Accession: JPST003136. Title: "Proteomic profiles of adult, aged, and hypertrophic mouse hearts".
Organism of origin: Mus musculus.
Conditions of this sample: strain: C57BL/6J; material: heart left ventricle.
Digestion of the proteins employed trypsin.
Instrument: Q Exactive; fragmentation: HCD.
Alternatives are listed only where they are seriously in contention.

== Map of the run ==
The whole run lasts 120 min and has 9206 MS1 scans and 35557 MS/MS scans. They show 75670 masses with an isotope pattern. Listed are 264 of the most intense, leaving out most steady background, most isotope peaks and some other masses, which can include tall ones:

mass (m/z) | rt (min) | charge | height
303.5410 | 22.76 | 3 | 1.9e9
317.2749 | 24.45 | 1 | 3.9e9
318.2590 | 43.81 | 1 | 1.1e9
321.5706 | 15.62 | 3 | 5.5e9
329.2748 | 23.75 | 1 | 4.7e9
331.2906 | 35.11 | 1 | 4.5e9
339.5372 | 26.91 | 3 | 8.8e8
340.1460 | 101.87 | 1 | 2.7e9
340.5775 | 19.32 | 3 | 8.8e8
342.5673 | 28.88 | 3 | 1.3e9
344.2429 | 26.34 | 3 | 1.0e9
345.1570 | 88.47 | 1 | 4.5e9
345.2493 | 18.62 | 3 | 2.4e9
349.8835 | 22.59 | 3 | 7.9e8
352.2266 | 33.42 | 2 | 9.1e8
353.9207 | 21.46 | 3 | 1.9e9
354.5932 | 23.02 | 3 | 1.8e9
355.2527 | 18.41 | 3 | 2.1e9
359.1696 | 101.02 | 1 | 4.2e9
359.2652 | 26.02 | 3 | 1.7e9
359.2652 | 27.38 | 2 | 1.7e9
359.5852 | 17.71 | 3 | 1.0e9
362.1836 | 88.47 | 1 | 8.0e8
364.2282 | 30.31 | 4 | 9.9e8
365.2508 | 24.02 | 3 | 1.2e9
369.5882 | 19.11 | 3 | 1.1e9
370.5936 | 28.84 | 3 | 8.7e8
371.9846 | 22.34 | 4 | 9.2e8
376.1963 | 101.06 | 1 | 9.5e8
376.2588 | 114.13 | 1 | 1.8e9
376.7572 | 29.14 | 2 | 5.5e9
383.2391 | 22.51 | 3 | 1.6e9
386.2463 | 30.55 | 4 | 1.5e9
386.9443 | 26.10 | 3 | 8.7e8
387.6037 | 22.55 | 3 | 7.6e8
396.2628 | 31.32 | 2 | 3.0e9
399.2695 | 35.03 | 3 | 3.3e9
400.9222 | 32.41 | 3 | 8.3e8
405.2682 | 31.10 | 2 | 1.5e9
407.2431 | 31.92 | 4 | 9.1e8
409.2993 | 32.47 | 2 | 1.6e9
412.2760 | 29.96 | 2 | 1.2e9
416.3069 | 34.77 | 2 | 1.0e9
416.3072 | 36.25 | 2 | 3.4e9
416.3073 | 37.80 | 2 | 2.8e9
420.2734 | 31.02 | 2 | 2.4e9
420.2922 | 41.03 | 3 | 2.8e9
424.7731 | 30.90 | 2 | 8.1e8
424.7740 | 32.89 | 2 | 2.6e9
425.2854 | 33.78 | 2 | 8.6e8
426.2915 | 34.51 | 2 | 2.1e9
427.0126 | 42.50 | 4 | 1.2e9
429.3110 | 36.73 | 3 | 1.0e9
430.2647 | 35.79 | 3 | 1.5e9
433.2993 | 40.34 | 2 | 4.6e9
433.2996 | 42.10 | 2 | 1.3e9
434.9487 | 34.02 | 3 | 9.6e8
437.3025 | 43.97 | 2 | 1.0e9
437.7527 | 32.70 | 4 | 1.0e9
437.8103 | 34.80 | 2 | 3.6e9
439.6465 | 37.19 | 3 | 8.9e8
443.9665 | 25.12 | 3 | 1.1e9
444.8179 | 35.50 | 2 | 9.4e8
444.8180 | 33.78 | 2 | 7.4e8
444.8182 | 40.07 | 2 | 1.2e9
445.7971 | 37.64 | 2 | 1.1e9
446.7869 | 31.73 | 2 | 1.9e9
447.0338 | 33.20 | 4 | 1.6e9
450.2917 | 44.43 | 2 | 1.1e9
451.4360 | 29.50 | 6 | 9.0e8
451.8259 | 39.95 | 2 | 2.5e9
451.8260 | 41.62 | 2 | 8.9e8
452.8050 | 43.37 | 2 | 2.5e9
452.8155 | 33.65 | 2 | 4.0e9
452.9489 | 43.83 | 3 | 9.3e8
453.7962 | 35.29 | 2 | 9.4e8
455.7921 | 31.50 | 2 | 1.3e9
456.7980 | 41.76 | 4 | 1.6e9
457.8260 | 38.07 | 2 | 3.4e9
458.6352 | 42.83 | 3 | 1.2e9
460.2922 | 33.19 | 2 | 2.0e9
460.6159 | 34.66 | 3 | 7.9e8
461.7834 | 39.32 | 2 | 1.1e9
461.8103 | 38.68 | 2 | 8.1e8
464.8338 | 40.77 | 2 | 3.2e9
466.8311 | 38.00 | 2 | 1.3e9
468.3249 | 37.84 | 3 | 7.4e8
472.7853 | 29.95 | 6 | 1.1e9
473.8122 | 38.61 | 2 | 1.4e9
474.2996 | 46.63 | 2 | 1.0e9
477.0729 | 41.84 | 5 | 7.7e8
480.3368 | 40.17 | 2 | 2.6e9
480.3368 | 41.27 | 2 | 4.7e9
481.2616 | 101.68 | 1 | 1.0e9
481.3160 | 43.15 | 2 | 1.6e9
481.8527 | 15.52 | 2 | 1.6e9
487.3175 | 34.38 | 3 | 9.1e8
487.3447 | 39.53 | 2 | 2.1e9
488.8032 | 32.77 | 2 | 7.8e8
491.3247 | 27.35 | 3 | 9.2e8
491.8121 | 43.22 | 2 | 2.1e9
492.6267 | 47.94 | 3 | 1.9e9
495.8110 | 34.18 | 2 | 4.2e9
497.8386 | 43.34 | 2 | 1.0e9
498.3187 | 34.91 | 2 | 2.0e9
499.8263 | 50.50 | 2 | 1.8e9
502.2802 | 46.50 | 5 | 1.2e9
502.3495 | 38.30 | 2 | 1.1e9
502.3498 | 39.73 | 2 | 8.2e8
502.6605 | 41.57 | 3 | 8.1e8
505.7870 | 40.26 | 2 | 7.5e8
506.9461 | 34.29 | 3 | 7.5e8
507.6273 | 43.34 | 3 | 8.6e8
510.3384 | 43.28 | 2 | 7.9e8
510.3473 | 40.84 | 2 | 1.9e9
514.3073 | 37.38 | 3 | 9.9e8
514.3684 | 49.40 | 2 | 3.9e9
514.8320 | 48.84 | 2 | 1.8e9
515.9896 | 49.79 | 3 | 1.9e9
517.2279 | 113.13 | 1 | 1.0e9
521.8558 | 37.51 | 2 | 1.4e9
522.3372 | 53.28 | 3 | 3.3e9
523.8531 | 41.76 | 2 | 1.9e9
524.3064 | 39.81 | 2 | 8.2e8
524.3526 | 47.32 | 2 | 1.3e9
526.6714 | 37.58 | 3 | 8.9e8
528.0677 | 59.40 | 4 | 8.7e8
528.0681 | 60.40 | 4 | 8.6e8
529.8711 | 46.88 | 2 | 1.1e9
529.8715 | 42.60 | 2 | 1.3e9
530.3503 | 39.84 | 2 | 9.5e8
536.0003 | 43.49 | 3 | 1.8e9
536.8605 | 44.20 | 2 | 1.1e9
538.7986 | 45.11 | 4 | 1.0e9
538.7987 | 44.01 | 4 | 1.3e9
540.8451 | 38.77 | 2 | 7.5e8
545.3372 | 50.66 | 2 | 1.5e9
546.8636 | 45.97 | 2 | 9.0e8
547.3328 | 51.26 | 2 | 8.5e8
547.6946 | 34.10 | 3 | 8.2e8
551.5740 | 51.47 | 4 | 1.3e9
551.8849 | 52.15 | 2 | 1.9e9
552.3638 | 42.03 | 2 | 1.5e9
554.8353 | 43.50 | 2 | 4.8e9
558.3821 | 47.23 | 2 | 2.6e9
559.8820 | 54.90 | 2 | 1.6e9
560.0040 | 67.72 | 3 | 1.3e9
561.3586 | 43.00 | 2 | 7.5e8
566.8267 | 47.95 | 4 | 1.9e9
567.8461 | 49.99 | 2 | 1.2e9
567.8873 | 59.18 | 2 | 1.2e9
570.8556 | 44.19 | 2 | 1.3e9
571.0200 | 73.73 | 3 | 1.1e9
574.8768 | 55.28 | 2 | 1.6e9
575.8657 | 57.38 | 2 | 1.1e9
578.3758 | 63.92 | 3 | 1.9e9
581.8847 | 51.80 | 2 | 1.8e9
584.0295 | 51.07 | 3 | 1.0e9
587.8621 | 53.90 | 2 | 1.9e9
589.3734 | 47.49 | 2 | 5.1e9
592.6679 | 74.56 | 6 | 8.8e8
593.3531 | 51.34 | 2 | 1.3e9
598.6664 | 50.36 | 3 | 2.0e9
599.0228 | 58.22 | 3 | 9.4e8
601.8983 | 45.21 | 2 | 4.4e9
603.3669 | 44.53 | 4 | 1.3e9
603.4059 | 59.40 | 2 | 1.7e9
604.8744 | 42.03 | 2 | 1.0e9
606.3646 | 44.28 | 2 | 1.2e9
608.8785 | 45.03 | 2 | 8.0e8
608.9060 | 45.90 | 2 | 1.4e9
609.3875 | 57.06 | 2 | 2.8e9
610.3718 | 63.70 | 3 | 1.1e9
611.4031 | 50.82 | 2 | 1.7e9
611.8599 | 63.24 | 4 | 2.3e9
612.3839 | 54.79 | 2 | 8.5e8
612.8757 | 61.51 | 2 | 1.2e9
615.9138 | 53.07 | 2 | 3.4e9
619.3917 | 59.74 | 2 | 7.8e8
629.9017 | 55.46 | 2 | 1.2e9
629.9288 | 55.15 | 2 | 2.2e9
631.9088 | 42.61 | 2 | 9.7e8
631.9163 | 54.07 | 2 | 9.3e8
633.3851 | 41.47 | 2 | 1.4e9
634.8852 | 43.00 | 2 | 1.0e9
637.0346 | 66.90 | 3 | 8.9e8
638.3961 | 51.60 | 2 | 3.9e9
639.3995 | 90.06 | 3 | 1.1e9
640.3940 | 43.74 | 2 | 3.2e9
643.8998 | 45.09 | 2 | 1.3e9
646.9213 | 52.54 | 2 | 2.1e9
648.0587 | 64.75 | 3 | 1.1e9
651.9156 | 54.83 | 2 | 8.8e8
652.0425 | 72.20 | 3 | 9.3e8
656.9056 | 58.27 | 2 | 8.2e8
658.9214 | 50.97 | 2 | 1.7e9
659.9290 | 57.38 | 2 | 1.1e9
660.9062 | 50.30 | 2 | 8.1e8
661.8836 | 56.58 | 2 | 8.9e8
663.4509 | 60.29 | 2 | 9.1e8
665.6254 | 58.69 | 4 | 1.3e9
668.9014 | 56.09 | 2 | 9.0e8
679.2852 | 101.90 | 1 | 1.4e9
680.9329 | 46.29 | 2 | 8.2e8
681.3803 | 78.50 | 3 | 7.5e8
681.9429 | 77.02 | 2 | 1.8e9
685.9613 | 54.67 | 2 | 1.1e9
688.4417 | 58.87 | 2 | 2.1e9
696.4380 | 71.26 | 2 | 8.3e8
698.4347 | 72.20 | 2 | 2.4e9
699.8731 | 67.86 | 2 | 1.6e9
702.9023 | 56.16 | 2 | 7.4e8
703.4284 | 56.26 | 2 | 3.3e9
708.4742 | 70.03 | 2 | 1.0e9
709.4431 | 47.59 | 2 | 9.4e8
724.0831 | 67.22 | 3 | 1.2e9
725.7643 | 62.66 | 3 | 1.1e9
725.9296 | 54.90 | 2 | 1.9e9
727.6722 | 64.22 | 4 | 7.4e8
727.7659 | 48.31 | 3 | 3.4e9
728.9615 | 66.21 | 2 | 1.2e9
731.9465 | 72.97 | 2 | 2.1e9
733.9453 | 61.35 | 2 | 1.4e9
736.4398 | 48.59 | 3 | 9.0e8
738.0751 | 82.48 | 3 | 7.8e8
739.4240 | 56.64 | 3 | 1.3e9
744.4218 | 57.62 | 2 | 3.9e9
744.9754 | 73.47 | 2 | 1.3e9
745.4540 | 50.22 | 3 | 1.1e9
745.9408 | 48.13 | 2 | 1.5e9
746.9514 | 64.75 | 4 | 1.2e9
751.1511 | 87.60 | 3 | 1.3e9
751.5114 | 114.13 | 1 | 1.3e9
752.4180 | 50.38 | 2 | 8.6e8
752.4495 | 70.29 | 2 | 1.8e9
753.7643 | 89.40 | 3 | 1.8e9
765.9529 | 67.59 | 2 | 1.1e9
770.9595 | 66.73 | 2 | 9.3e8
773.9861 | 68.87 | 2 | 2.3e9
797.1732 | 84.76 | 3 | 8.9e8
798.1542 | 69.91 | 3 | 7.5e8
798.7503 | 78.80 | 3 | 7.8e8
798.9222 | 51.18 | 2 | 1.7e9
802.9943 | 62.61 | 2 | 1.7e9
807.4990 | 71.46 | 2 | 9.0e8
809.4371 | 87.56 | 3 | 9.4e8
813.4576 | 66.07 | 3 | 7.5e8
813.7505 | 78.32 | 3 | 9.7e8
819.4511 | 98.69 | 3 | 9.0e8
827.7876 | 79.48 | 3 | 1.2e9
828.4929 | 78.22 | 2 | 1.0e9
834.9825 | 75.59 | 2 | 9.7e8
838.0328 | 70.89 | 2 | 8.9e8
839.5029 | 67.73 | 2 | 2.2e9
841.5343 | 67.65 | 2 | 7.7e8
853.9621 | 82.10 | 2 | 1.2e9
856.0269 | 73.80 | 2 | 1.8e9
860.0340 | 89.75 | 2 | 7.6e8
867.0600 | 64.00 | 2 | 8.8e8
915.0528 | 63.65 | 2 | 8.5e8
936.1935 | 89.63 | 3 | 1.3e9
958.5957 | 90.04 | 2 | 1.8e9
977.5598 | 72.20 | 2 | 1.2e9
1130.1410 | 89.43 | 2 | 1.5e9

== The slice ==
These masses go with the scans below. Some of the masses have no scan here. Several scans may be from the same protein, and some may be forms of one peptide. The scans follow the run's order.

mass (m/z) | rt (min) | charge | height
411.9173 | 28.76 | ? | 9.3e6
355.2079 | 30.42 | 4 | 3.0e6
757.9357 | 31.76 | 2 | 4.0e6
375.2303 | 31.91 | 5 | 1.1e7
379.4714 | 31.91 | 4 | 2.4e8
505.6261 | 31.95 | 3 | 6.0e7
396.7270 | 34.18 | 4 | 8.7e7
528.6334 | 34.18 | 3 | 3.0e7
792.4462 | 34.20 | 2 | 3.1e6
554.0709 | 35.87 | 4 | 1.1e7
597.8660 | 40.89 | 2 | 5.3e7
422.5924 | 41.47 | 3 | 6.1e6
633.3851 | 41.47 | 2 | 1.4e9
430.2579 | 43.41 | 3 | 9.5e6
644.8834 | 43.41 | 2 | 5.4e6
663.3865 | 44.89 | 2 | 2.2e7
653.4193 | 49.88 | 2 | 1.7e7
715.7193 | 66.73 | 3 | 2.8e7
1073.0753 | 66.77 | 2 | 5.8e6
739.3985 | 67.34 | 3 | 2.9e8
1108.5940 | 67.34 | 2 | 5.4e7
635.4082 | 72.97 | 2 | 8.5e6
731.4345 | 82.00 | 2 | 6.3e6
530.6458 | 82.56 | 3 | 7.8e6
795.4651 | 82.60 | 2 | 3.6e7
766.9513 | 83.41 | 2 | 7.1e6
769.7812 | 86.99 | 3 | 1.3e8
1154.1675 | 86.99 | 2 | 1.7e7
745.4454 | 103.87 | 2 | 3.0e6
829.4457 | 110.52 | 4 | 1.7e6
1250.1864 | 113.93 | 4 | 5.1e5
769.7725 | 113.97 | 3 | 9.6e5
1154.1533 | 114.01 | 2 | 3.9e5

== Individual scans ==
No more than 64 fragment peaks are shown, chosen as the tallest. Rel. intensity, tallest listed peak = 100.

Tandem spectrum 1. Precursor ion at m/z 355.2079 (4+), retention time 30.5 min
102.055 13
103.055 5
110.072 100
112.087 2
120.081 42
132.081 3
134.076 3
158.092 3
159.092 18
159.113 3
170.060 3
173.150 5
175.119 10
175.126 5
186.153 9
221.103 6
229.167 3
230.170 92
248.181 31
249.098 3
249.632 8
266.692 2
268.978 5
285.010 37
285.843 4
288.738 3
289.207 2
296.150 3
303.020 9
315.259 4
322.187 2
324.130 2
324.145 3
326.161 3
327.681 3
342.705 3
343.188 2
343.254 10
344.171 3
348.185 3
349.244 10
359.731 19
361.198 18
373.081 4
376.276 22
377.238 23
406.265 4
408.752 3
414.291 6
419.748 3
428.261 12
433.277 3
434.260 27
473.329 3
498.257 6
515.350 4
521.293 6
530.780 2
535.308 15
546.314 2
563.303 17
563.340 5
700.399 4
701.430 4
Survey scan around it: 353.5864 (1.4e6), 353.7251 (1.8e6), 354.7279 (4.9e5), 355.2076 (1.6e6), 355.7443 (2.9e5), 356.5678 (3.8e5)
First choice: (tmt)-FGEHWRK(tmt) (99%)
Source protein: Succinate dehydrogenase [ubiquinone] flavoprotein subunit, mitochondrial (Sdha, Q8K2B3)
Peak labels: imm. E at 102.055, imm. H at 110.072, imm. R-NH3 at 112.087, imm. F at 120.081, imm. W at 159.092, intact tag at 230.170, y2++ at 266.692, y4+++ at 285.843, int. HW-CO at 296.150, int. GEH at 324.130, int. HW at 324.145, int. WR at 343.188, b6+++ at 348.185, a1 at 349.244, y3++ at 359.731, y1 at 376.276, b1 at 377.238, a2 at 406.265, y4-NH3++ at 419.748, y4++ at 428.261, b2 at 434.260, y2-NH3 at 515.350, y6++ at 521.293, a3 at 535.308, b3 at 563.303, y3-NH3 at 701.430

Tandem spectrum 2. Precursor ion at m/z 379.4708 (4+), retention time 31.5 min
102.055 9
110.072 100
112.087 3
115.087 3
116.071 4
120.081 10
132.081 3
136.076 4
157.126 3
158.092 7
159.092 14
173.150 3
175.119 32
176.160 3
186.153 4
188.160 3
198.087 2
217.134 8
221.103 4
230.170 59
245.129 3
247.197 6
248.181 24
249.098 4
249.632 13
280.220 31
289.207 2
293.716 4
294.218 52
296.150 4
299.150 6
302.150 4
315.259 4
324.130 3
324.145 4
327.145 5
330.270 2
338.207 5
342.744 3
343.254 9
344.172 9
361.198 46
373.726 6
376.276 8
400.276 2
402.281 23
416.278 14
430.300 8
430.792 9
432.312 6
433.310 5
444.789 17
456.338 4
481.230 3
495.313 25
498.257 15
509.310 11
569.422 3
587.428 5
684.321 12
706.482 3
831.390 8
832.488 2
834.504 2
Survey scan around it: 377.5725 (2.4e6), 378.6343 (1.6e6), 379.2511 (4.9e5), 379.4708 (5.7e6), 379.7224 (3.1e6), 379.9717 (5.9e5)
First choice: (tmt)-K(tmt)PFGEHWR (99%)
Source protein: Succinate dehydrogenase [ubiquinone] flavoprotein subunit, mitochondrial (Sdha, Q8K2B3)
Peak labels: imm. E at 102.055, imm. H at 110.072, imm. R-NH3 at 112.087, imm. F at 120.081, y1-NH3 at 158.092, imm. W at 159.092, y1 at 175.119, int. PF-CO at 217.134, intact tag at 230.170, int. PF at 245.129, y3++ at 249.632, b1++ at 294.218, int. HW-CO at 296.150, int. PFG at 302.150, int. GEH at 324.130, int. HW at 324.145, b2++ at 342.744, y2-NH3 at 344.172, y2 at 361.198, b3++ at 416.278, b4++ at 444.789, y3-NH3 at 481.230, y3 at 498.257, b5++ at 509.310, b1 at 587.428, y5 at 684.321, y6 at 831.390

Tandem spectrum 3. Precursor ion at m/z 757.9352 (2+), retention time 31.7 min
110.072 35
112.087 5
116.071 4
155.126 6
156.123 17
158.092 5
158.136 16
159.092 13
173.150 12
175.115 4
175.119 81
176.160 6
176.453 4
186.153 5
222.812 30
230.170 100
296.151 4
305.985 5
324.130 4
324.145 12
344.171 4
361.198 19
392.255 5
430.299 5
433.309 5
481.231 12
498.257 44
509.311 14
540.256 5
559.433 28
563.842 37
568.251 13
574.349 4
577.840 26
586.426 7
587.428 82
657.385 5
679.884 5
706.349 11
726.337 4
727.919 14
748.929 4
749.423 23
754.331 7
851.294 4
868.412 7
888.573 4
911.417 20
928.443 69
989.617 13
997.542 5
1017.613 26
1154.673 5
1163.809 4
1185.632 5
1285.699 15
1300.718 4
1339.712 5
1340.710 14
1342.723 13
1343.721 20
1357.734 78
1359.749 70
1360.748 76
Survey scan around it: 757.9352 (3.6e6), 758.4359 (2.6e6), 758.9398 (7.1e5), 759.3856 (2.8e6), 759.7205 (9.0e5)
Same neutral mass as scan 2, at another charge and at about the same time. The peaks in common include that scan's b1, b5++, y1, y2 and y3.
First choice: (tmt)-K(tmt)PFGEHWR (95%)
Source protein: Succinate dehydrogenase [ubiquinone] flavoprotein subunit, mitochondrial (Sdha, Q8K2B3)
Peak labels: imm. H at 110.072, imm. R-NH3 at 112.087, y1-NH3 at 158.092, imm. W at 159.092, y1 at 175.119, intact tag at 230.170, int. HW-CO at 296.151, int. GEH at 324.130, int. HW at 324.145, y2-NH3 at 344.171, y2 at 361.198, y3-NH3 at 481.231, y3 at 498.257, b5++ at 509.311, a1 at 559.433, int. PFGEH at 568.251, b6++ at 577.840, b1 at 587.428, prec-H2O++ at 748.929, prec-NH3++ at 749.423, int. PFGEHW at 754.331, b4 at 888.573, y7-NH3 at 911.417, y7 at 928.443, a5 at 989.617, b5 at 1017.613, b6 at 1154.673

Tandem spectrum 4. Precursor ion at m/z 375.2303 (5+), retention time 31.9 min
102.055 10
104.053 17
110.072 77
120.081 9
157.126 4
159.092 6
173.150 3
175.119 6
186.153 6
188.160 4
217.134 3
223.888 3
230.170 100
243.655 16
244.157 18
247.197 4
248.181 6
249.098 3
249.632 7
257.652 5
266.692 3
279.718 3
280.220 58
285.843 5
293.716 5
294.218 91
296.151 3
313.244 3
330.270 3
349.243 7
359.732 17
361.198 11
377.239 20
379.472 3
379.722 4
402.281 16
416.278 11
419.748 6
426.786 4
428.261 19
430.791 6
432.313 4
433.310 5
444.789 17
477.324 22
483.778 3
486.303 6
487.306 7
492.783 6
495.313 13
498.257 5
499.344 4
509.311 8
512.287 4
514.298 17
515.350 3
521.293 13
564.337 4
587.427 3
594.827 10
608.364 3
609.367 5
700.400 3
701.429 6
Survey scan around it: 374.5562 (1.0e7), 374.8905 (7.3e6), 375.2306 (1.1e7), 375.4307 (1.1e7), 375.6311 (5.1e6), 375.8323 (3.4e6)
Against scan 2, the neutral mass is about 357.26 Da heavier. Recurring here: scan 2's b1, b1++, b3++, b4++ and b5++. Moved by the same mass, divided by the ion's charge: scan 2's y3++ to 428.261 (y4++ here).
First choice: (tmt)-K(tmt)PFGEHWRK(tmt) (99%)
Source protein: Succinate dehydrogenase [ubiquinone] flavoprotein subunit, mitochondrial (Sdha, Q8K2B3)
Peak labels: imm. E at 102.055, imm. H at 110.072, imm. F at 120.081, imm. W at 159.092, intact tag at 230.170, y2++ at 266.692, y4+++ at 285.843, b1++ at 294.218, y3++ at 359.732, b3++ at 416.278, y4-NH3++ at 419.748, y4++ at 428.261, b4++ at 444.789, y5-H2O++ at 483.778, y5++ at 492.783, b5++ at 509.311, y6-H2O++ at 512.287, y2-NH3 at 515.350, y6++ at 521.293, b1 at 587.427, y7++ at 594.827, y3-NH3 at 701.429

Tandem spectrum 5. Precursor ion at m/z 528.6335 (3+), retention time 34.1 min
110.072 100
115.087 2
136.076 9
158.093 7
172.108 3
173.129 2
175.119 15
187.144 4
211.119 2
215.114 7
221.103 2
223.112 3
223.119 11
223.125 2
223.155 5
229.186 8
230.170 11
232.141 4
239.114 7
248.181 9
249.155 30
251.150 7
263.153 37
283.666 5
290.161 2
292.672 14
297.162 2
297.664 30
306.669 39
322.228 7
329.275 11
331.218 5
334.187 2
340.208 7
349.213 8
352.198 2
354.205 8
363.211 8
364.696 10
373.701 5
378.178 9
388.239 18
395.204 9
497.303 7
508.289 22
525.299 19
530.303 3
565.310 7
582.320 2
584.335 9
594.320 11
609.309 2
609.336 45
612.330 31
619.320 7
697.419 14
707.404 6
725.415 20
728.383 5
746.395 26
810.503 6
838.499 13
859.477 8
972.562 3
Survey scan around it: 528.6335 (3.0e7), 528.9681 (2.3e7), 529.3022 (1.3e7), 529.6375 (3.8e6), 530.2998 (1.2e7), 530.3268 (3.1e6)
First choice: (tmt)-TGHSLLHTLYGR (99%)
Source protein: Succinate dehydrogenase [ubiquinone] flavoprotein subunit, mitochondrial (Sdha, Q8K2B3)
Peak labels: imm. H at 110.072, imm. Y at 136.076, y1-NH3 at 158.093, y1 at 175.119, int. HT-CO at 211.119, y2-NH3 at 215.114, int. HT-H2O at 221.103, int. LH-CO at 223.155, intact tag at 230.170, y2 at 232.141, int. HT at 239.114, int. LH at 251.150, b3++ at 263.153, b4-H2O++ at 297.664, b4++ at 306.669, b1 at 331.218, int. LHT-H2O at 334.187, int. LHT at 352.198, b5-H2O++ at 354.205, b5++ at 363.211, y6-H2O++ at 364.696, y6++ at 373.701, y3-NH3 at 378.178, b2 at 388.239, y3 at 395.204, a3 at 497.303, y4 at 508.289, b3 at 525.299, y9++ at 530.303, a4 at 584.335, b4-H2O at 594.320, y5 at 609.336, b4 at 612.330, a5 at 697.419, b5-H2O at 707.404, b5 at 725.415, y6-H2O at 728.383, y6 at 746.395, a6 at 810.503, b6 at 838.499, y7 at 859.477, y8 at 972.562

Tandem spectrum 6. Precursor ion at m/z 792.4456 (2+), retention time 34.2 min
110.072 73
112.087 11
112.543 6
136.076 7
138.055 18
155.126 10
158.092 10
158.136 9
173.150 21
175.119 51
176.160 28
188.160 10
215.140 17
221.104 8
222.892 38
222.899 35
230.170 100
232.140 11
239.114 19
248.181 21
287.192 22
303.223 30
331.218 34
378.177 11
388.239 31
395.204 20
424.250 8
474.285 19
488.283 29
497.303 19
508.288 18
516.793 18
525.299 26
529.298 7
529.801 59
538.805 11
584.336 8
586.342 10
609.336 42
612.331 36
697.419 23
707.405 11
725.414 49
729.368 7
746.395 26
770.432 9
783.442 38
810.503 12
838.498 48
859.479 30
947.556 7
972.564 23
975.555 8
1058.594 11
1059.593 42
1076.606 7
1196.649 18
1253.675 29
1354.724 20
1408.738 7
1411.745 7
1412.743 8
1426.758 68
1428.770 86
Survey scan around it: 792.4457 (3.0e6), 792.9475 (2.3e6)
The same neutral mass as scan 5, at another charge and at about the same time. The peaks in common include scan 5's y1, y2, y3, y4, y5, y6, y7 and y8.
First choice: (tmt)-TGHSLLHTLYGR (99%)
Source protein: Succinate dehydrogenase [ubiquinone] flavoprotein subunit, mitochondrial (Sdha, Q8K2B3)
Peak labels: imm. H at 110.072, imm. R-NH3 at 112.087, imm. Y at 136.076, y1-NH3 at 158.092, y1 at 175.119, int. TL at 215.140, int. HT-H2O at 221.104, intact tag at 230.170, y2 at 232.140, int. HT at 239.114, a1 at 303.223, b1 at 331.218, y3-NH3 at 378.177, b2 at 388.239, y3 at 395.204, b7++ at 488.283, a3 at 497.303, y4 at 508.288, b3 at 525.299, b8-H2O++ at 529.801, b8++ at 538.805, a4 at 584.336, b9-H2O++ at 586.342, y5 at 609.336, b4 at 612.331, a5 at 697.419, b5-H2O at 707.405, b5 at 725.414, y6-NH3 at 729.368, y6 at 746.395, prec-H2O++ at 783.442, a6 at 810.503, b6 at 838.498, y7 at 859.479, a7 at 947.556, y8 at 972.564, b7 at 975.555, b8-H2O at 1058.594, y9 at 1059.593, b8 at 1076.606, y10 at 1196.649, y11 at 1253.675

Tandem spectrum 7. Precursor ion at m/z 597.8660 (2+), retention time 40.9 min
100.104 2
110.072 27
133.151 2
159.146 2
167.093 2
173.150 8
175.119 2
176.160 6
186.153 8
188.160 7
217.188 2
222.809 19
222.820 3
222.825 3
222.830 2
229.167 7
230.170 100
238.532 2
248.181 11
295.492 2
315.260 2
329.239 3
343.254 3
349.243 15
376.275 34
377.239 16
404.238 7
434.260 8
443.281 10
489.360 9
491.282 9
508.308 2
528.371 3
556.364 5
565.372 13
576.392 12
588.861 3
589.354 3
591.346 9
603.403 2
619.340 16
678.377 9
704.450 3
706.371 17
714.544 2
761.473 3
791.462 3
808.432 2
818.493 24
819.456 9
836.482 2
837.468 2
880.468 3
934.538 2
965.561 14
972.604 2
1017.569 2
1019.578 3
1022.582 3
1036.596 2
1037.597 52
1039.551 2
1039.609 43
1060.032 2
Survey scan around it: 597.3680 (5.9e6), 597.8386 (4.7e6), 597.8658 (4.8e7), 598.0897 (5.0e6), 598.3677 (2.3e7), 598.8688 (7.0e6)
First choice: (tmt)-FGGQSLK(tmt) (99%)
Source protein: Succinate dehydrogenase [ubiquinone] flavoprotein subunit, mitochondrial (Sdha, Q8K2B3)
Peak labels: intact tag at 230.170, a1 at 349.243, y1 at 376.275, b1 at 377.239, b2 at 434.260, y2 at 489.360, b3 at 491.282, y3 at 576.392, prec-H2O++ at 588.861, prec-NH3++ at 589.354, a4 at 591.346, b4 at 619.340, a5 at 678.377, y4 at 704.450, b5 at 706.371, y5 at 761.473, a6 at 791.462, y6 at 818.493, b6 at 819.456

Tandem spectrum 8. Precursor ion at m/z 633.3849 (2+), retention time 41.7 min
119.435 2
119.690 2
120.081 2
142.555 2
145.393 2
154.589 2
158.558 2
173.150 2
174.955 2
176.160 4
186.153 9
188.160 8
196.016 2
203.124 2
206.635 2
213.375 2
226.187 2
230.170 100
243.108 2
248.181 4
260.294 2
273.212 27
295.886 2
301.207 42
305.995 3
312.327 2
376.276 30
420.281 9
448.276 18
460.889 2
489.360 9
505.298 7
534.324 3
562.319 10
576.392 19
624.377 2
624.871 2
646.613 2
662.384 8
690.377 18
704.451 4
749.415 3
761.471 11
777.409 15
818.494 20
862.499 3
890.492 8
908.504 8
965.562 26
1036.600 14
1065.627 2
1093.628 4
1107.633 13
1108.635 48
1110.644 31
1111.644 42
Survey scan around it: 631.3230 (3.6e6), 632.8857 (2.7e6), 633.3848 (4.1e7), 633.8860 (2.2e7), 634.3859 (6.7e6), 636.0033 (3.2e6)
Relative to scan 7, the neutral mass is about 71.04 Da heavier. The peaks in common include scan 7's y1, y2, y3, y4, y5 and y6. Moved by the same mass: that scan's b1 to 448.276 (b2 here), b2 to 505.298 (b3 here), b3 to 562.319 (b4 here), b4 to 690.377 (b5 here), b5 to 777.409 (b6 here).
First choice: (tmt)-AFGGQSLK(tmt) (99%)
Source protein: Succinate dehydrogenase [ubiquinone] flavoprotein subunit, mitochondrial (Sdha, Q8K2B3)
Peak labels: imm. F at 120.081, intact tag at 230.170, int. GGQ at 243.108, a1 at 273.212, b1 at 301.207, y1 at 376.276, a2 at 420.281, b2 at 448.276, y2 at 489.360, b3 at 505.298, a4 at 534.324, b4 at 562.319, y3 at 576.392, prec-H2O++ at 624.377, prec-NH3++ at 624.871, a5 at 662.384, b5 at 690.377, y4 at 704.451, a6 at 749.415, y5 at 761.471, b6 at 777.409, y6 at 818.494, a7 at 862.499, b7 at 890.492, y7 at 965.562

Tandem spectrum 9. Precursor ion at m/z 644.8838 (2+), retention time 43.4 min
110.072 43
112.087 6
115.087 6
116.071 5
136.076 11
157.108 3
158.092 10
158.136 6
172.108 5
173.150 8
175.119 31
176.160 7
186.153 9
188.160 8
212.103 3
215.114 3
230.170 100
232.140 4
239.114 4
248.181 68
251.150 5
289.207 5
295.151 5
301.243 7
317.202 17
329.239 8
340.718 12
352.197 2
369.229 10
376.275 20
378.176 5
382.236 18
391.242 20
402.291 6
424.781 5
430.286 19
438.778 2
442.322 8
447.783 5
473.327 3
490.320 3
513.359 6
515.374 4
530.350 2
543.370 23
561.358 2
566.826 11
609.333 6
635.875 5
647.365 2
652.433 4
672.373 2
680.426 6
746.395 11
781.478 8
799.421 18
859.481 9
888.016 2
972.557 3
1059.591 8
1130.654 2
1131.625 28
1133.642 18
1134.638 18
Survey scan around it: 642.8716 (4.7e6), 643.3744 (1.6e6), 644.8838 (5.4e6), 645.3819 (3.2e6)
Relative to scan 6, the neutral mass is about 295.12 Da lighter. The peaks in common include scan 6's y1, y2, y5, y6, y7 and y8. Moved by the same mass, divided by the ion's charge: scan 6's b4 to 317.202 (b1 here), b5 to 430.286 (b2 here), b6 to 543.370 (b3 here), b7 to 680.426 (b4 here), b7++ to 340.718 (b4++ here).
First choice: (tmt)-SLLHTLYGR (99%)
Source protein: Succinate dehydrogenase [ubiquinone] flavoprotein subunit, mitochondrial (Sdha, Q8K2B3)
Peak labels: imm. H at 110.072, imm. R-NH3 at 112.087, imm. Y at 136.076, y1-H2O at 157.108, y1-NH3 at 158.092, y1 at 175.119, y2-NH3 at 215.114, intact tag at 230.170, y2 at 232.140, a1 at 289.207, b1 at 317.202, b4++ at 340.718, int. LHT at 352.197, y3-NH3 at 378.176, b5-H2O++ at 382.236, b5++ at 391.242, a2 at 402.291, b2 at 430.286, b6-H2O++ at 438.778, b6++ at 447.783, a3 at 515.374, b3 at 543.370, y5 at 609.333, prec-H2O++ at 635.875, a4 at 652.433, b4 at 680.426, y6 at 746.395, b5 at 781.478, y7 at 859.481, y8 at 972.557

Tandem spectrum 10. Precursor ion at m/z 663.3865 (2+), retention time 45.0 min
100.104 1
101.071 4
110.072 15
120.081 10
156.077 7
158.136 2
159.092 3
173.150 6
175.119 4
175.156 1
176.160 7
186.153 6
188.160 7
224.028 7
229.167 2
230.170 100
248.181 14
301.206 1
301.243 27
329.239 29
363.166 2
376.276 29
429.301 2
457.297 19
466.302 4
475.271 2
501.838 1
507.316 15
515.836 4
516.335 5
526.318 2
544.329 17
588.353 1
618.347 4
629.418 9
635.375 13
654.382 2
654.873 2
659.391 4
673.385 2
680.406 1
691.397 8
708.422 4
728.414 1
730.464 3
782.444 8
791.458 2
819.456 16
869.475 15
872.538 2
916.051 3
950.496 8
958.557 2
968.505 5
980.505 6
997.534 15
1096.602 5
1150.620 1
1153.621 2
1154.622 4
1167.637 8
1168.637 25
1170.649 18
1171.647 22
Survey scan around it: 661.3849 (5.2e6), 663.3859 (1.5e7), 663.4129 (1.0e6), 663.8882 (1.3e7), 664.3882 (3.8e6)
First choice: (tmt)-VQSFQMK(tmt) (99%)
Source protein: Vacuolar protein sorting-associated protein 35 (Vps35, Q9EQH3)
Peak labels: imm. Q at 101.071, imm. F at 120.081, intact tag at 230.170, a1 at 301.243, b1 at 329.239, int. QSF at 363.166, y1 at 376.276, a2 at 429.301, b2 at 457.297, y2 at 507.316, a3 at 516.335, b3-H2O at 526.318, b3 at 544.329, y3-NH3 at 618.347, y3 at 635.375, prec-H2O++ at 654.382, prec-NH3++ at 654.873, b4-H2O at 673.385, b4 at 691.397, y4 at 782.444, a5 at 791.458, b5 at 819.456, y5 at 869.475, b6 at 950.496, y6-NH3 at 980.505, y6 at 997.534

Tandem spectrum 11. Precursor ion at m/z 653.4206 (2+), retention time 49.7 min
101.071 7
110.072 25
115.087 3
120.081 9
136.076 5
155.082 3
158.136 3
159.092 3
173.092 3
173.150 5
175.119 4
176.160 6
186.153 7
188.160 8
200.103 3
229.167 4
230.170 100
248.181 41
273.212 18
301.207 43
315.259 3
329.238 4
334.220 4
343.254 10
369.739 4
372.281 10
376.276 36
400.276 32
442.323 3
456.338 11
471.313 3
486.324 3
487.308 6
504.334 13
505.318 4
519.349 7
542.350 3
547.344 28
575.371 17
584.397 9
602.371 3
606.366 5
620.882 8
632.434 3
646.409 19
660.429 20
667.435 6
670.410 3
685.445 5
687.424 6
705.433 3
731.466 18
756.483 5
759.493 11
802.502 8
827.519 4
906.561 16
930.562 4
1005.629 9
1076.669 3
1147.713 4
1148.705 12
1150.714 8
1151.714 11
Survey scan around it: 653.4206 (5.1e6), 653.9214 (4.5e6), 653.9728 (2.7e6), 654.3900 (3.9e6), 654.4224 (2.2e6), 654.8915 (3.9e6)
First choice: (tmt)-AVFLAAQK(tmt) (99%)
Source protein: Large ribosomal subunit protein uL11m (Mrpl11, Q9CQF0)
Peak labels: imm. Q at 101.071, imm. F at 120.081, int. AQ at 200.103, intact tag at 230.170, a1 at 273.212, b1 at 301.207, a2 at 372.281, y1 at 376.276, b2 at 400.276, y2-H2O at 486.324, y2-NH3 at 487.308, y2 at 504.334, a3 at 519.349, b3 at 547.344, y3 at 575.371, a4 at 632.434, y4 at 646.409, b4 at 660.429, b5 at 731.466, y5 at 759.493, b6 at 802.502, y6 at 906.561, b7 at 930.562, y7 at 1005.629

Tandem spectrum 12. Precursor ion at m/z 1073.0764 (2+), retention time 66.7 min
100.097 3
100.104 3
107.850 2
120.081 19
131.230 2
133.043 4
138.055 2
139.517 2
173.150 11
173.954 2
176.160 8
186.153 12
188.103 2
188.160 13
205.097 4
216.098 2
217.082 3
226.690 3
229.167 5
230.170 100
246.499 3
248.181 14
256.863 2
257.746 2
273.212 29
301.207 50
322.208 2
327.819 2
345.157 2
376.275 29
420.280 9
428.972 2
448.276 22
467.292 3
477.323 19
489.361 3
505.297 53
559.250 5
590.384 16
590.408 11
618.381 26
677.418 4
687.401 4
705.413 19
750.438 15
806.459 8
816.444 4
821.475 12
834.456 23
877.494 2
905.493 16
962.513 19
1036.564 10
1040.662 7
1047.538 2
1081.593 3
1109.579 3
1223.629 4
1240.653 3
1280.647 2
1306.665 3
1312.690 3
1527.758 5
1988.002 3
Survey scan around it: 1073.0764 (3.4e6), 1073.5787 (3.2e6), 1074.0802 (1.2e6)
First choice: (tmt)-AFGLSEAGFNTAC(cam)LTK(tmt) (99%)
Source protein: Succinate dehydrogenase [ubiquinone] flavoprotein subunit, mitochondrial (Sdha, Q8K2B3)
Peak labels: imm. F at 120.081, imm. C(cam) at 133.043, int. NT-CO at 188.103, int. FG at 205.097, int. NT at 216.098, int. SE at 217.082, intact tag at 230.170, a1 at 273.212, b1 at 301.207, int. AC(cam)L at 345.157, y1 at 376.275, a2 at 420.280, b2 at 448.276, y2 at 477.323, b3 at 505.297, a4 at 590.384, y3 at 590.408, b4 at 618.381, a5 at 677.418, b5-H2O at 687.401, b5 at 705.413, y4 at 750.438, a6 at 806.459, b6-H2O at 816.444, y5 at 821.475, b6 at 834.456, a7 at 877.494, b7 at 905.493, b8 at 962.513, y7 at 1036.564, a9 at 1081.593, b9 at 1109.579, b10 at 1223.629, y9 at 1240.653, b11-H2O at 1306.665, y12 at 1527.758

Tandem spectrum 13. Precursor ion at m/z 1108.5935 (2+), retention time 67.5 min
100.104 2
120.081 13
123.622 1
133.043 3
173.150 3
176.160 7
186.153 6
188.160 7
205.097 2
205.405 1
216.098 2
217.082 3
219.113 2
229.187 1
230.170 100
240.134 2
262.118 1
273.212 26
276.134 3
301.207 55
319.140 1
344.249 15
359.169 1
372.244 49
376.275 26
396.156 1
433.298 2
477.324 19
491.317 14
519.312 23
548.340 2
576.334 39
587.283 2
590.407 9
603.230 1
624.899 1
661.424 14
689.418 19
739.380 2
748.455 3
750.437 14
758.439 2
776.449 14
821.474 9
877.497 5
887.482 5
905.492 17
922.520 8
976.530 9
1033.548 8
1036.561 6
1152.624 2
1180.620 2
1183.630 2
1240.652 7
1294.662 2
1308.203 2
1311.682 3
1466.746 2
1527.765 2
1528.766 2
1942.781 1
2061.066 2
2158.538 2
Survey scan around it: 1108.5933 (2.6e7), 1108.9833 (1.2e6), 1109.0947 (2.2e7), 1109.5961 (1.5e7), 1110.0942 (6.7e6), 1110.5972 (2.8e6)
Against scan 12, this peptide measures about 71.03 Da heavier. Shared peaks include scan 12's y1, y2, y3, y4, y5, y7, y9 and y12. Moved by the same mass: scan 12's b2 to 519.312 (b3 here), b3 to 576.334 (b4 here), b4 to 689.418 (b5 here), b5 to 776.449 (b6 here), b6 to 905.492 (b7 here).
First choice: (tmt)-AAFGLSEAGFNTAC(cam)LTK(tmt) (99%)
Source protein: Succinate dehydrogenase [ubiquinone] flavoprotein subunit, mitochondrial (Sdha, Q8K2B3)
Peak labels: imm. F at 120.081, imm. C(cam) at 133.043, int. FG at 205.097, int. NT at 216.098, int. SE at 217.082, int. AF at 219.113, intact tag at 230.170, int. FN at 262.118, a1 at 273.212, int. AFG at 276.134, b1 at 301.207, int. GFN at 319.140, a2 at 344.249, b2 at 372.244, y1 at 376.275, y2 at 477.324, a3 at 491.317, b3 at 519.312, a4 at 548.340, b4 at 576.334, y3 at 590.407, a5 at 661.424, b5 at 689.418, a6 at 748.455, y4 at 750.437, b6-H2O at 758.439, b6 at 776.449, y5 at 821.474, a7 at 877.497, b7-H2O at 887.482, b7 at 905.492, y6 at 922.520, b8 at 976.530, b9 at 1033.548, y7 at 1036.561, a10 at 1152.624, b10 at 1180.620, y8 at 1183.630, y9 at 1240.652, b11 at 1294.662, y10 at 1311.682, b13 at 1466.746, y12 at 1527.765, y12 isotope at 1528.766

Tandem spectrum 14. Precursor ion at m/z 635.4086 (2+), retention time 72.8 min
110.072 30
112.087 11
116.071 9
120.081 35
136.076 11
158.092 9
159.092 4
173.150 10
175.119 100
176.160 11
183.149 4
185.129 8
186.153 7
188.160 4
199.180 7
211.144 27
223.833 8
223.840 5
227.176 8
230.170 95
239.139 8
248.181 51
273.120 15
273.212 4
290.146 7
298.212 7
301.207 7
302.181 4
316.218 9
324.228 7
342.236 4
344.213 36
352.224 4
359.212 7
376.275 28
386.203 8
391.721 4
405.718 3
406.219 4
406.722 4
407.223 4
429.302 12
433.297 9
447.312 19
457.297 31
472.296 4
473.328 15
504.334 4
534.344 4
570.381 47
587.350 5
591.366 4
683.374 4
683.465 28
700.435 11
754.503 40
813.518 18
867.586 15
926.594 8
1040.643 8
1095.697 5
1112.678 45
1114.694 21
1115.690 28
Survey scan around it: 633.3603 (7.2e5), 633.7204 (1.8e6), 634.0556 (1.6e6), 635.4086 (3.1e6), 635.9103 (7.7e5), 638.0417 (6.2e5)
First choice: (tmt)-NIIIALIDR (99%)
Source protein: Vacuolar protein sorting-associated protein 35 (Vps35, Q9EQH3)
Peak labels: imm. R-NH3 at 112.087, y1-NH3 at 158.092, y1 at 175.119, intact tag at 230.170, y2-NH3 at 273.120, y2 at 290.146, int. IIA at 298.212, a1 at 316.218, b1 at 344.213, y3-NH3 at 386.203, a2 at 429.302, b2 at 457.297, b3 at 570.381, y5 at 587.350, b4 at 683.465, y6 at 700.435, b5 at 754.503, y7 at 813.518, b6 at 867.586, y8 at 926.594, b8 at 1095.697

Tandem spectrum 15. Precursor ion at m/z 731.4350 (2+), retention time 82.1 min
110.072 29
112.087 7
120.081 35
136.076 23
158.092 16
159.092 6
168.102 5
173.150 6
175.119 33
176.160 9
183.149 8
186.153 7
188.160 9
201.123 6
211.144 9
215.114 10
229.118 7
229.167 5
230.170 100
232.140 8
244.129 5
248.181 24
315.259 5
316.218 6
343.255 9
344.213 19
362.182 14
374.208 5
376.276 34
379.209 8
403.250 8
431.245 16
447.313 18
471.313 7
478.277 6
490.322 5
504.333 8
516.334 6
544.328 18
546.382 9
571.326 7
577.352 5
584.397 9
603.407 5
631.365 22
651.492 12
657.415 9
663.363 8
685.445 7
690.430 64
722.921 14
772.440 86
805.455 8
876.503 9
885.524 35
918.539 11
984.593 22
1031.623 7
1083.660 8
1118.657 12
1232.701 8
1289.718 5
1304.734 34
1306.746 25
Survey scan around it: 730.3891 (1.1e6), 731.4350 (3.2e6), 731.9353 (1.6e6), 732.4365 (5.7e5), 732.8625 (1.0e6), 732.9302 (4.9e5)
First choice: (tmt)-NSLLDLVVFGR (99%)
Source protein: Succinate dehydrogenase [ubiquinone] flavoprotein subunit, mitochondrial (Sdha, Q8K2B3)
Peak labels: imm. R-NH3 at 112.087, imm. F at 120.081, y1-NH3 at 158.092, y1 at 175.119, int. SL at 201.123, y2-NH3 at 215.114, int. LD at 229.118, intact tag at 230.170, y2 at 232.140, a1 at 316.218, b1 at 344.213, y3-NH3 at 362.182, y3 at 379.209, a2 at 403.250, b2 at 431.245, y4 at 478.277, a3 at 516.334, b3 at 544.328, b4 at 657.415, y6 at 690.430, prec-NH3++ at 722.921, b5 at 772.440, y7 at 805.455, b6 at 885.524, y8 at 918.539, b7 at 984.593, y9 at 1031.623, b8 at 1083.660, y10 at 1118.657

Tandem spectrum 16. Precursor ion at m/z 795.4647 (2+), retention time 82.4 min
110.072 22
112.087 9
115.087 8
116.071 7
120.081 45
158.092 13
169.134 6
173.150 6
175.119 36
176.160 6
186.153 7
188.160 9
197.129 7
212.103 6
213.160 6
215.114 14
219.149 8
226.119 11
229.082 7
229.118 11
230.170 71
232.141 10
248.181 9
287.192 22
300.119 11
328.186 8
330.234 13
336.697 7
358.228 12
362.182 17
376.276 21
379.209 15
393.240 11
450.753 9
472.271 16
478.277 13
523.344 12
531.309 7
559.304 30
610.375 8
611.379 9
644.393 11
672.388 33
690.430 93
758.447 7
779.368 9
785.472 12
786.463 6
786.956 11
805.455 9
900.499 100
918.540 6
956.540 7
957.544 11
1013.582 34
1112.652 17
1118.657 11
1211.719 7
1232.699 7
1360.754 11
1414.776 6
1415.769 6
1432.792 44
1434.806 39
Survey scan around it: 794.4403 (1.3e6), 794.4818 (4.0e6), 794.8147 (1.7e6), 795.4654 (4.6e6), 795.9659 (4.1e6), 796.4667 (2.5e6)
Relative to scan 15, this peptide measures about 128.06 Da heavier. Recurring here: that scan's y1, y2, y3, y4, y6, y7, y8 and y10. Shifted by that mass: that scan's b1 to 472.271 (b3 here), b2 to 559.304 (b4 here), b3 to 672.388 (b5 here), b4 to 785.472 (b6 here), b5 to 900.499 (b7 here).
First choice: (tmt)-GANSLLDLVVFGR (99%)
Source protein: Succinate dehydrogenase [ubiquinone] flavoprotein subunit, mitochondrial (Sdha, Q8K2B3)
Peak labels: imm. R-NH3 at 112.087, imm. F at 120.081, y1-NH3 at 158.092, y1 at 175.119, int. LV at 213.160, y2-NH3 at 215.114, int. LD at 229.118, intact tag at 230.170, y2 at 232.141, b1 at 287.192, int. DLV at 328.186, a2 at 330.234, b2 at 358.228, y3-NH3 at 362.182, y3 at 379.209, b3 at 472.271, y4 at 478.277, a4 at 531.309, b4 at 559.304, a5 at 644.393, b5 at 672.388, y6 at 690.430, b6 at 785.472, prec-H2O++ at 786.463, prec-NH3++ at 786.956, y7 at 805.455, b7 at 900.499, y8 at 918.540, b8 at 1013.582, b9 at 1112.652, y10 at 1118.657, b10 at 1211.719, y11 at 1232.699

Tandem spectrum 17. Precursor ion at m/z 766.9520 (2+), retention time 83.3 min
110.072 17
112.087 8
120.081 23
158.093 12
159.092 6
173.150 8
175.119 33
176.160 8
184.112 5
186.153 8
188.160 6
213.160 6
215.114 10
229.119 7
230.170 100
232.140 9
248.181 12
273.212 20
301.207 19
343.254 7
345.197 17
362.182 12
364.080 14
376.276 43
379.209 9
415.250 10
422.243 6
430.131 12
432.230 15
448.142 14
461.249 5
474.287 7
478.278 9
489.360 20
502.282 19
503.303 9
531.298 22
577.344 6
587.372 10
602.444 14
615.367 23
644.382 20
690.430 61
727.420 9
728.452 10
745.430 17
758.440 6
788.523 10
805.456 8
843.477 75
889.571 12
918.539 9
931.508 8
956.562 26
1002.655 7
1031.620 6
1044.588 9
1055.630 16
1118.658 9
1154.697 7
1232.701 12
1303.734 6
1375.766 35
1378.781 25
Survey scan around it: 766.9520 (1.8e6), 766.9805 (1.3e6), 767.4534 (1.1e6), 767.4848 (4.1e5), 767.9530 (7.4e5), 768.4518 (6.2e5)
Relative to scan 16, the neutral mass is about 57.03 Da lighter. Recurring here: that scan's y2, y3, y4, y6, y7, y8, y10 and y11. Shifted by that mass: scan 16's b2 to 301.207 (b1 here), b3 to 415.250 (b2 here), b4 to 502.282 (b3 here), b5 to 615.367 (b4 here), b6 to 728.452 (b5 here).
First choice: (tmt)-ANSLLDLVVFGR (99%)
Source protein: Succinate dehydrogenase [ubiquinone] flavoprotein subunit, mitochondrial (Sdha, Q8K2B3)
Peak labels: imm. R-NH3 at 112.087, imm. F at 120.081, y1-NH3 at 158.093, y1 at 175.119, int. LV at 213.160, y2-NH3 at 215.114, int. LD at 229.119, intact tag at 230.170, y2 at 232.140, a1 at 273.212, b1 at 301.207, y3-NH3 at 362.182, y3 at 379.209, b2 at 415.250, y4-NH3 at 461.249, a3 at 474.287, y4 at 478.278, b3 at 502.282, y5 at 577.344, a4 at 587.372, b4 at 615.367, y6 at 690.430, b5 at 728.452, prec-NH3++ at 758.440, y7 at 805.456, b6 at 843.477, y8 at 918.539, b7 at 956.562, y9 at 1031.620, b8 at 1055.630, y10 at 1118.658, b9 at 1154.697, y11 at 1232.701

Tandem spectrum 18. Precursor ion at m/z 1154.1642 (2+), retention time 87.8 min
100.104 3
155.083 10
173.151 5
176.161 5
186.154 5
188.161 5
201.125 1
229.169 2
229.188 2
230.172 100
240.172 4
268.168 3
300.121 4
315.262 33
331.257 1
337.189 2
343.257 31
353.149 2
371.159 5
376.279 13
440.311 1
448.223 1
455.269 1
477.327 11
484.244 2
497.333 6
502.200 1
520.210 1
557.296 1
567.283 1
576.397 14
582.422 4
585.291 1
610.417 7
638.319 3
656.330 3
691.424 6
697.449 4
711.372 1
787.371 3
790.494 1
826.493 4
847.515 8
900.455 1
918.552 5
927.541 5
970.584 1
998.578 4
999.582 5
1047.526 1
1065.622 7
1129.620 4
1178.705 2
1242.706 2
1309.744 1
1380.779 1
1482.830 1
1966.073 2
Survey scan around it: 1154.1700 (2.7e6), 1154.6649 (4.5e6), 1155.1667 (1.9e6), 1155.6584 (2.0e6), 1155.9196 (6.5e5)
First choice: (tmt)-LPGISETAMIFAGVDVTK(tmt) (90%)
Source protein: Succinate dehydrogenase [ubiquinone] flavoprotein subunit, mitochondrial (Sdha, Q8K2B3)
Peak labels: int. PG at 155.083, int. IS at 201.125, intact tag at 230.172, int. PGI at 268.168, a1 at 315.262, b1 at 343.257, y1 at 376.279, b2 at 440.311, y2 at 477.327, int. PGISE at 484.244, b3 at 497.333, y3 at 576.397, a4 at 582.422, int. PGISET at 585.291, b4 at 610.417, y4 at 691.424, b5 at 697.449, y5 at 790.494, b6 at 826.493, y6 at 847.515, y7 at 918.552, b7 at 927.541, a8 at 970.584, b8 at 998.578, b8 isotope at 999.582, y8 at 1065.622, b9 at 1129.620, y9 at 1178.705, b10 at 1242.706, y10 at 1309.744, y11 at 1380.779

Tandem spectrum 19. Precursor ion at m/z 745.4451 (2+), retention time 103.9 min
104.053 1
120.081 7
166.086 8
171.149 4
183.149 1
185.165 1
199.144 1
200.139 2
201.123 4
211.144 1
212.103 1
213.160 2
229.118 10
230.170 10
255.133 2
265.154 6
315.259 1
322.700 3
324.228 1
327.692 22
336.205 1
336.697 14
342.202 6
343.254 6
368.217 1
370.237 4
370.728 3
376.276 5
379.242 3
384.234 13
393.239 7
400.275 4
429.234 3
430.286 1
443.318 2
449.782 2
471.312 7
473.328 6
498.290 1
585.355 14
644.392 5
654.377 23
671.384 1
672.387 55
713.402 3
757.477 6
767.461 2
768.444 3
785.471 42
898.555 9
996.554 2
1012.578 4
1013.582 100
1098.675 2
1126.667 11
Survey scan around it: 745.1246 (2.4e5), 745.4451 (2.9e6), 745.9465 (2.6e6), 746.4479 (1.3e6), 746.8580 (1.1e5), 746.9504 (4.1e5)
First choice: (tmt)-LGANSLLDLVVF (99%)
Source protein: Succinate dehydrogenase [ubiquinone] flavoprotein subunit, mitochondrial (Sdha, Q8K2B3)
Peak labels: imm. F at 120.081, y1 at 166.086, int. VV-CO at 171.149, int. LV-CO at 185.165, int. VV at 199.144, int. SL at 201.123, int. LV at 213.160, int. LD at 229.118, intact tag at 230.170, y2 at 265.154, a1 at 315.259, int. LLD at 342.202, b1 at 343.254, b2 at 400.275, int. SLLD at 429.234, a3 at 443.318, b3 at 471.312, b4 at 585.355, a5 at 644.392, b5-H2O at 654.377, b5 at 672.387, a6 at 757.477, b6-H2O at 767.461, b6-NH3 at 768.444, b6 at 785.471, b7 at 898.555, b8-NH3 at 996.554, b8 at 1013.582, a9 at 1098.675, b9 at 1126.667

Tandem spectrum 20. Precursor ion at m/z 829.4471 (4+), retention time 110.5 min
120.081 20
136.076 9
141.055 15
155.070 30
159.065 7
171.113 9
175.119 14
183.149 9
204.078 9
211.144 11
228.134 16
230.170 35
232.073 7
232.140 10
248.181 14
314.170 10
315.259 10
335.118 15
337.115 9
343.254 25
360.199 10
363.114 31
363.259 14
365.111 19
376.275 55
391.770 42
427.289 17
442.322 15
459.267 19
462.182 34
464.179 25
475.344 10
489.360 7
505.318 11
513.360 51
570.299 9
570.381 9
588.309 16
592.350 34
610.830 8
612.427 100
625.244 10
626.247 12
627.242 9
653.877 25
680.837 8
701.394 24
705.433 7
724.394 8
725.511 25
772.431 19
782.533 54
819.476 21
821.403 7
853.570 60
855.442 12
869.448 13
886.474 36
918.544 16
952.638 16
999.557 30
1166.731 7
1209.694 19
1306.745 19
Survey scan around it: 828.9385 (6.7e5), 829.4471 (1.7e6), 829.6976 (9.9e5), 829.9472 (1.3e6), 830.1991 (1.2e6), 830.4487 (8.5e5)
First choice: no reliable match

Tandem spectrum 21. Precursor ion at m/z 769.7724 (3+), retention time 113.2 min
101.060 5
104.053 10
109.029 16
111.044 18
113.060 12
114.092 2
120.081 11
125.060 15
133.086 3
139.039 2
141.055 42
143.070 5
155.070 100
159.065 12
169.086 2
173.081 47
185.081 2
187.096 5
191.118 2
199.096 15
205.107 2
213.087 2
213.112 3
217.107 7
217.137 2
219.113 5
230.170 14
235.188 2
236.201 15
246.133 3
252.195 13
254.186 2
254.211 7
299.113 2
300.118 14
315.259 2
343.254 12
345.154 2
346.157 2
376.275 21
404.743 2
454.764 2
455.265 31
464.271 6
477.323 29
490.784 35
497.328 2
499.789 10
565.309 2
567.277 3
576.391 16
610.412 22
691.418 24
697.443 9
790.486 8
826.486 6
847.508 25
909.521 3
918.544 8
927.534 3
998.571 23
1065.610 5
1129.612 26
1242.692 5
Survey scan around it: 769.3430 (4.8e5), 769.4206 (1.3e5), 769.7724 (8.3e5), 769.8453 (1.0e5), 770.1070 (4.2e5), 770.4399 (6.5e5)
Same neutral mass as scan 18, at another charge, but 25 min later. Recurring here: that scan's y1, y2, y3, y4, y5, y6, y7 and y8.
First choice: (tmt)-LPGISETAMIFAGVDVTK(tmt) (99%)
Source protein: Succinate dehydrogenase [ubiquinone] flavoprotein subunit, mitochondrial (Sdha, Q8K2B3)
Peak labels: imm. M at 104.053, imm. F at 120.081, intact tag at 230.170, a1 at 315.259, b1 at 343.254, y1 at 376.275, y2 at 477.323, b3 at 497.328, y3 at 576.391, b4 at 610.412, y4 at 691.418, b5 at 697.443, y5 at 790.486, b6 at 826.486, y6 at 847.508, b7-H2O at 909.521, y7 at 918.544, b7 at 927.534, b8 at 998.571, y8 at 1065.610, b9 at 1129.612, b10 at 1242.692

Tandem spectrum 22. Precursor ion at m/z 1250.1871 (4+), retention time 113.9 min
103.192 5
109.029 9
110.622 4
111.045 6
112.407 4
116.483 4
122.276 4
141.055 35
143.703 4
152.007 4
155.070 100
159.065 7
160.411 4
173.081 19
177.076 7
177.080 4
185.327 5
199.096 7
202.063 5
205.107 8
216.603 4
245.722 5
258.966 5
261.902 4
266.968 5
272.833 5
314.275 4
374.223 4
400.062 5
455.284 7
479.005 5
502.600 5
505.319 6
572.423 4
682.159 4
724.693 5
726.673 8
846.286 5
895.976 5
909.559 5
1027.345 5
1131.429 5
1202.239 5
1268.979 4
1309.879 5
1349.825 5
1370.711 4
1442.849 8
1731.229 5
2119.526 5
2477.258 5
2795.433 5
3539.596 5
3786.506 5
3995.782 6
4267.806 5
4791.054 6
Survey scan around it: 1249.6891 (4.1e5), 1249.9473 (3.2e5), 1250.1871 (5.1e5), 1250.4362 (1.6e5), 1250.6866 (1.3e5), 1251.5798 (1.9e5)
First choice: unidentified

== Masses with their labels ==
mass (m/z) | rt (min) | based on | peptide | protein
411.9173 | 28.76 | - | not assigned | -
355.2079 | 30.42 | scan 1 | (tmt)-FGEHWRK(tmt) | Sdha
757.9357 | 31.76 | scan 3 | (tmt)-K(tmt)PFGEHWR | Sdha
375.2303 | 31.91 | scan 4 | (tmt)-K(tmt)PFGEHWRK(tmt) | Sdha
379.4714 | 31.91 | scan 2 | (tmt)-K(tmt)PFGEHWR | Sdha
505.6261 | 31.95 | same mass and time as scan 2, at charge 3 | (tmt)-K(tmt)PFGEHWR | Sdha
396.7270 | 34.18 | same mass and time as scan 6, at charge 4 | (tmt)-TGHSLLHTLYGR | Sdha
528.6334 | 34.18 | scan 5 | (tmt)-TGHSLLHTLYGR | Sdha
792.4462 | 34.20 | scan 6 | (tmt)-TGHSLLHTLYGR | Sdha
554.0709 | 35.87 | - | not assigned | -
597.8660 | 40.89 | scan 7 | (tmt)-FGGQSLK(tmt) | Sdha
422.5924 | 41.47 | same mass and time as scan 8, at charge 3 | (tmt)-AFGGQSLK(tmt) | Sdha
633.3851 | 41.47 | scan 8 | (tmt)-AFGGQSLK(tmt) | Sdha
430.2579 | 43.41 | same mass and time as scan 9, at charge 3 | (tmt)-SLLHTLYGR | Sdha
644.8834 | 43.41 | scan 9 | (tmt)-SLLHTLYGR | Sdha
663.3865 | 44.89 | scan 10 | (tmt)-VQSFQMK(tmt) | Vps35
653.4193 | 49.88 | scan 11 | (tmt)-AVFLAAQK(tmt) | Mrpl11
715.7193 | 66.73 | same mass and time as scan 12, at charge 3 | (tmt)-AFGLSEAGFNTAC(cam)LTK(tmt) | Sdha
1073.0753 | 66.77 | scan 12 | (tmt)-AFGLSEAGFNTAC(cam)LTK(tmt) | Sdha
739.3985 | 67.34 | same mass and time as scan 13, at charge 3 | (tmt)-AAFGLSEAGFNTAC(cam)LTK(tmt) | Sdha
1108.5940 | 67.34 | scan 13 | (tmt)-AAFGLSEAGFNTAC(cam)LTK(tmt) | Sdha
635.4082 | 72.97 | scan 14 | (tmt)-NIIIALIDR | Vps35
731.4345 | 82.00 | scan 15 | (tmt)-NSLLDLVVFGR | Sdha
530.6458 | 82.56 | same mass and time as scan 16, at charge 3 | (tmt)-GANSLLDLVVFGR | Sdha
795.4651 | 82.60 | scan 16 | (tmt)-GANSLLDLVVFGR | Sdha
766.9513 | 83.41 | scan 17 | (tmt)-ANSLLDLVVFGR | Sdha
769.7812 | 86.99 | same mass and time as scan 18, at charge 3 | (tmt)-LPGISETAMIFAGVDVTK(tmt) | Sdha
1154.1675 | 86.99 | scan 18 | (tmt)-LPGISETAMIFAGVDVTK(tmt) | Sdha
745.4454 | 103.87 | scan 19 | (tmt)-LGANSLLDLVVF | Sdha
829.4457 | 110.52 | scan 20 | not assigned | -
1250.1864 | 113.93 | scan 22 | not assigned | -
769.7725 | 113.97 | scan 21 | (tmt)-LPGISETAMIFAGVDVTK(tmt) | Sdha
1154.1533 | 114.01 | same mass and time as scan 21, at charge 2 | (tmt)-LPGISETAMIFAGVDVTK(tmt) | Sdha

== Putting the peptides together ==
- Scans 1, 2, 3, 4, 5, 6, 7, 8, 9, 12, 13, 15, 16, 17, 18, 19 and 21: 14 peptides of Succinate dehydrogenase [ubiquinone] flavoprotein subunit, mitochondrial (Sdha, Q8K2B3). These scans cover residues 76-92, 172-179, 196-207, 380-397, 452-465 and 616-624 of its 664 residues.
- Scans 10 and 14: 2 peptides of Vacuolar protein sorting-associated protein 35 (Vps35, Q9EQH3). These scans cover residues 25-31 and 297-305 of its 796 residues.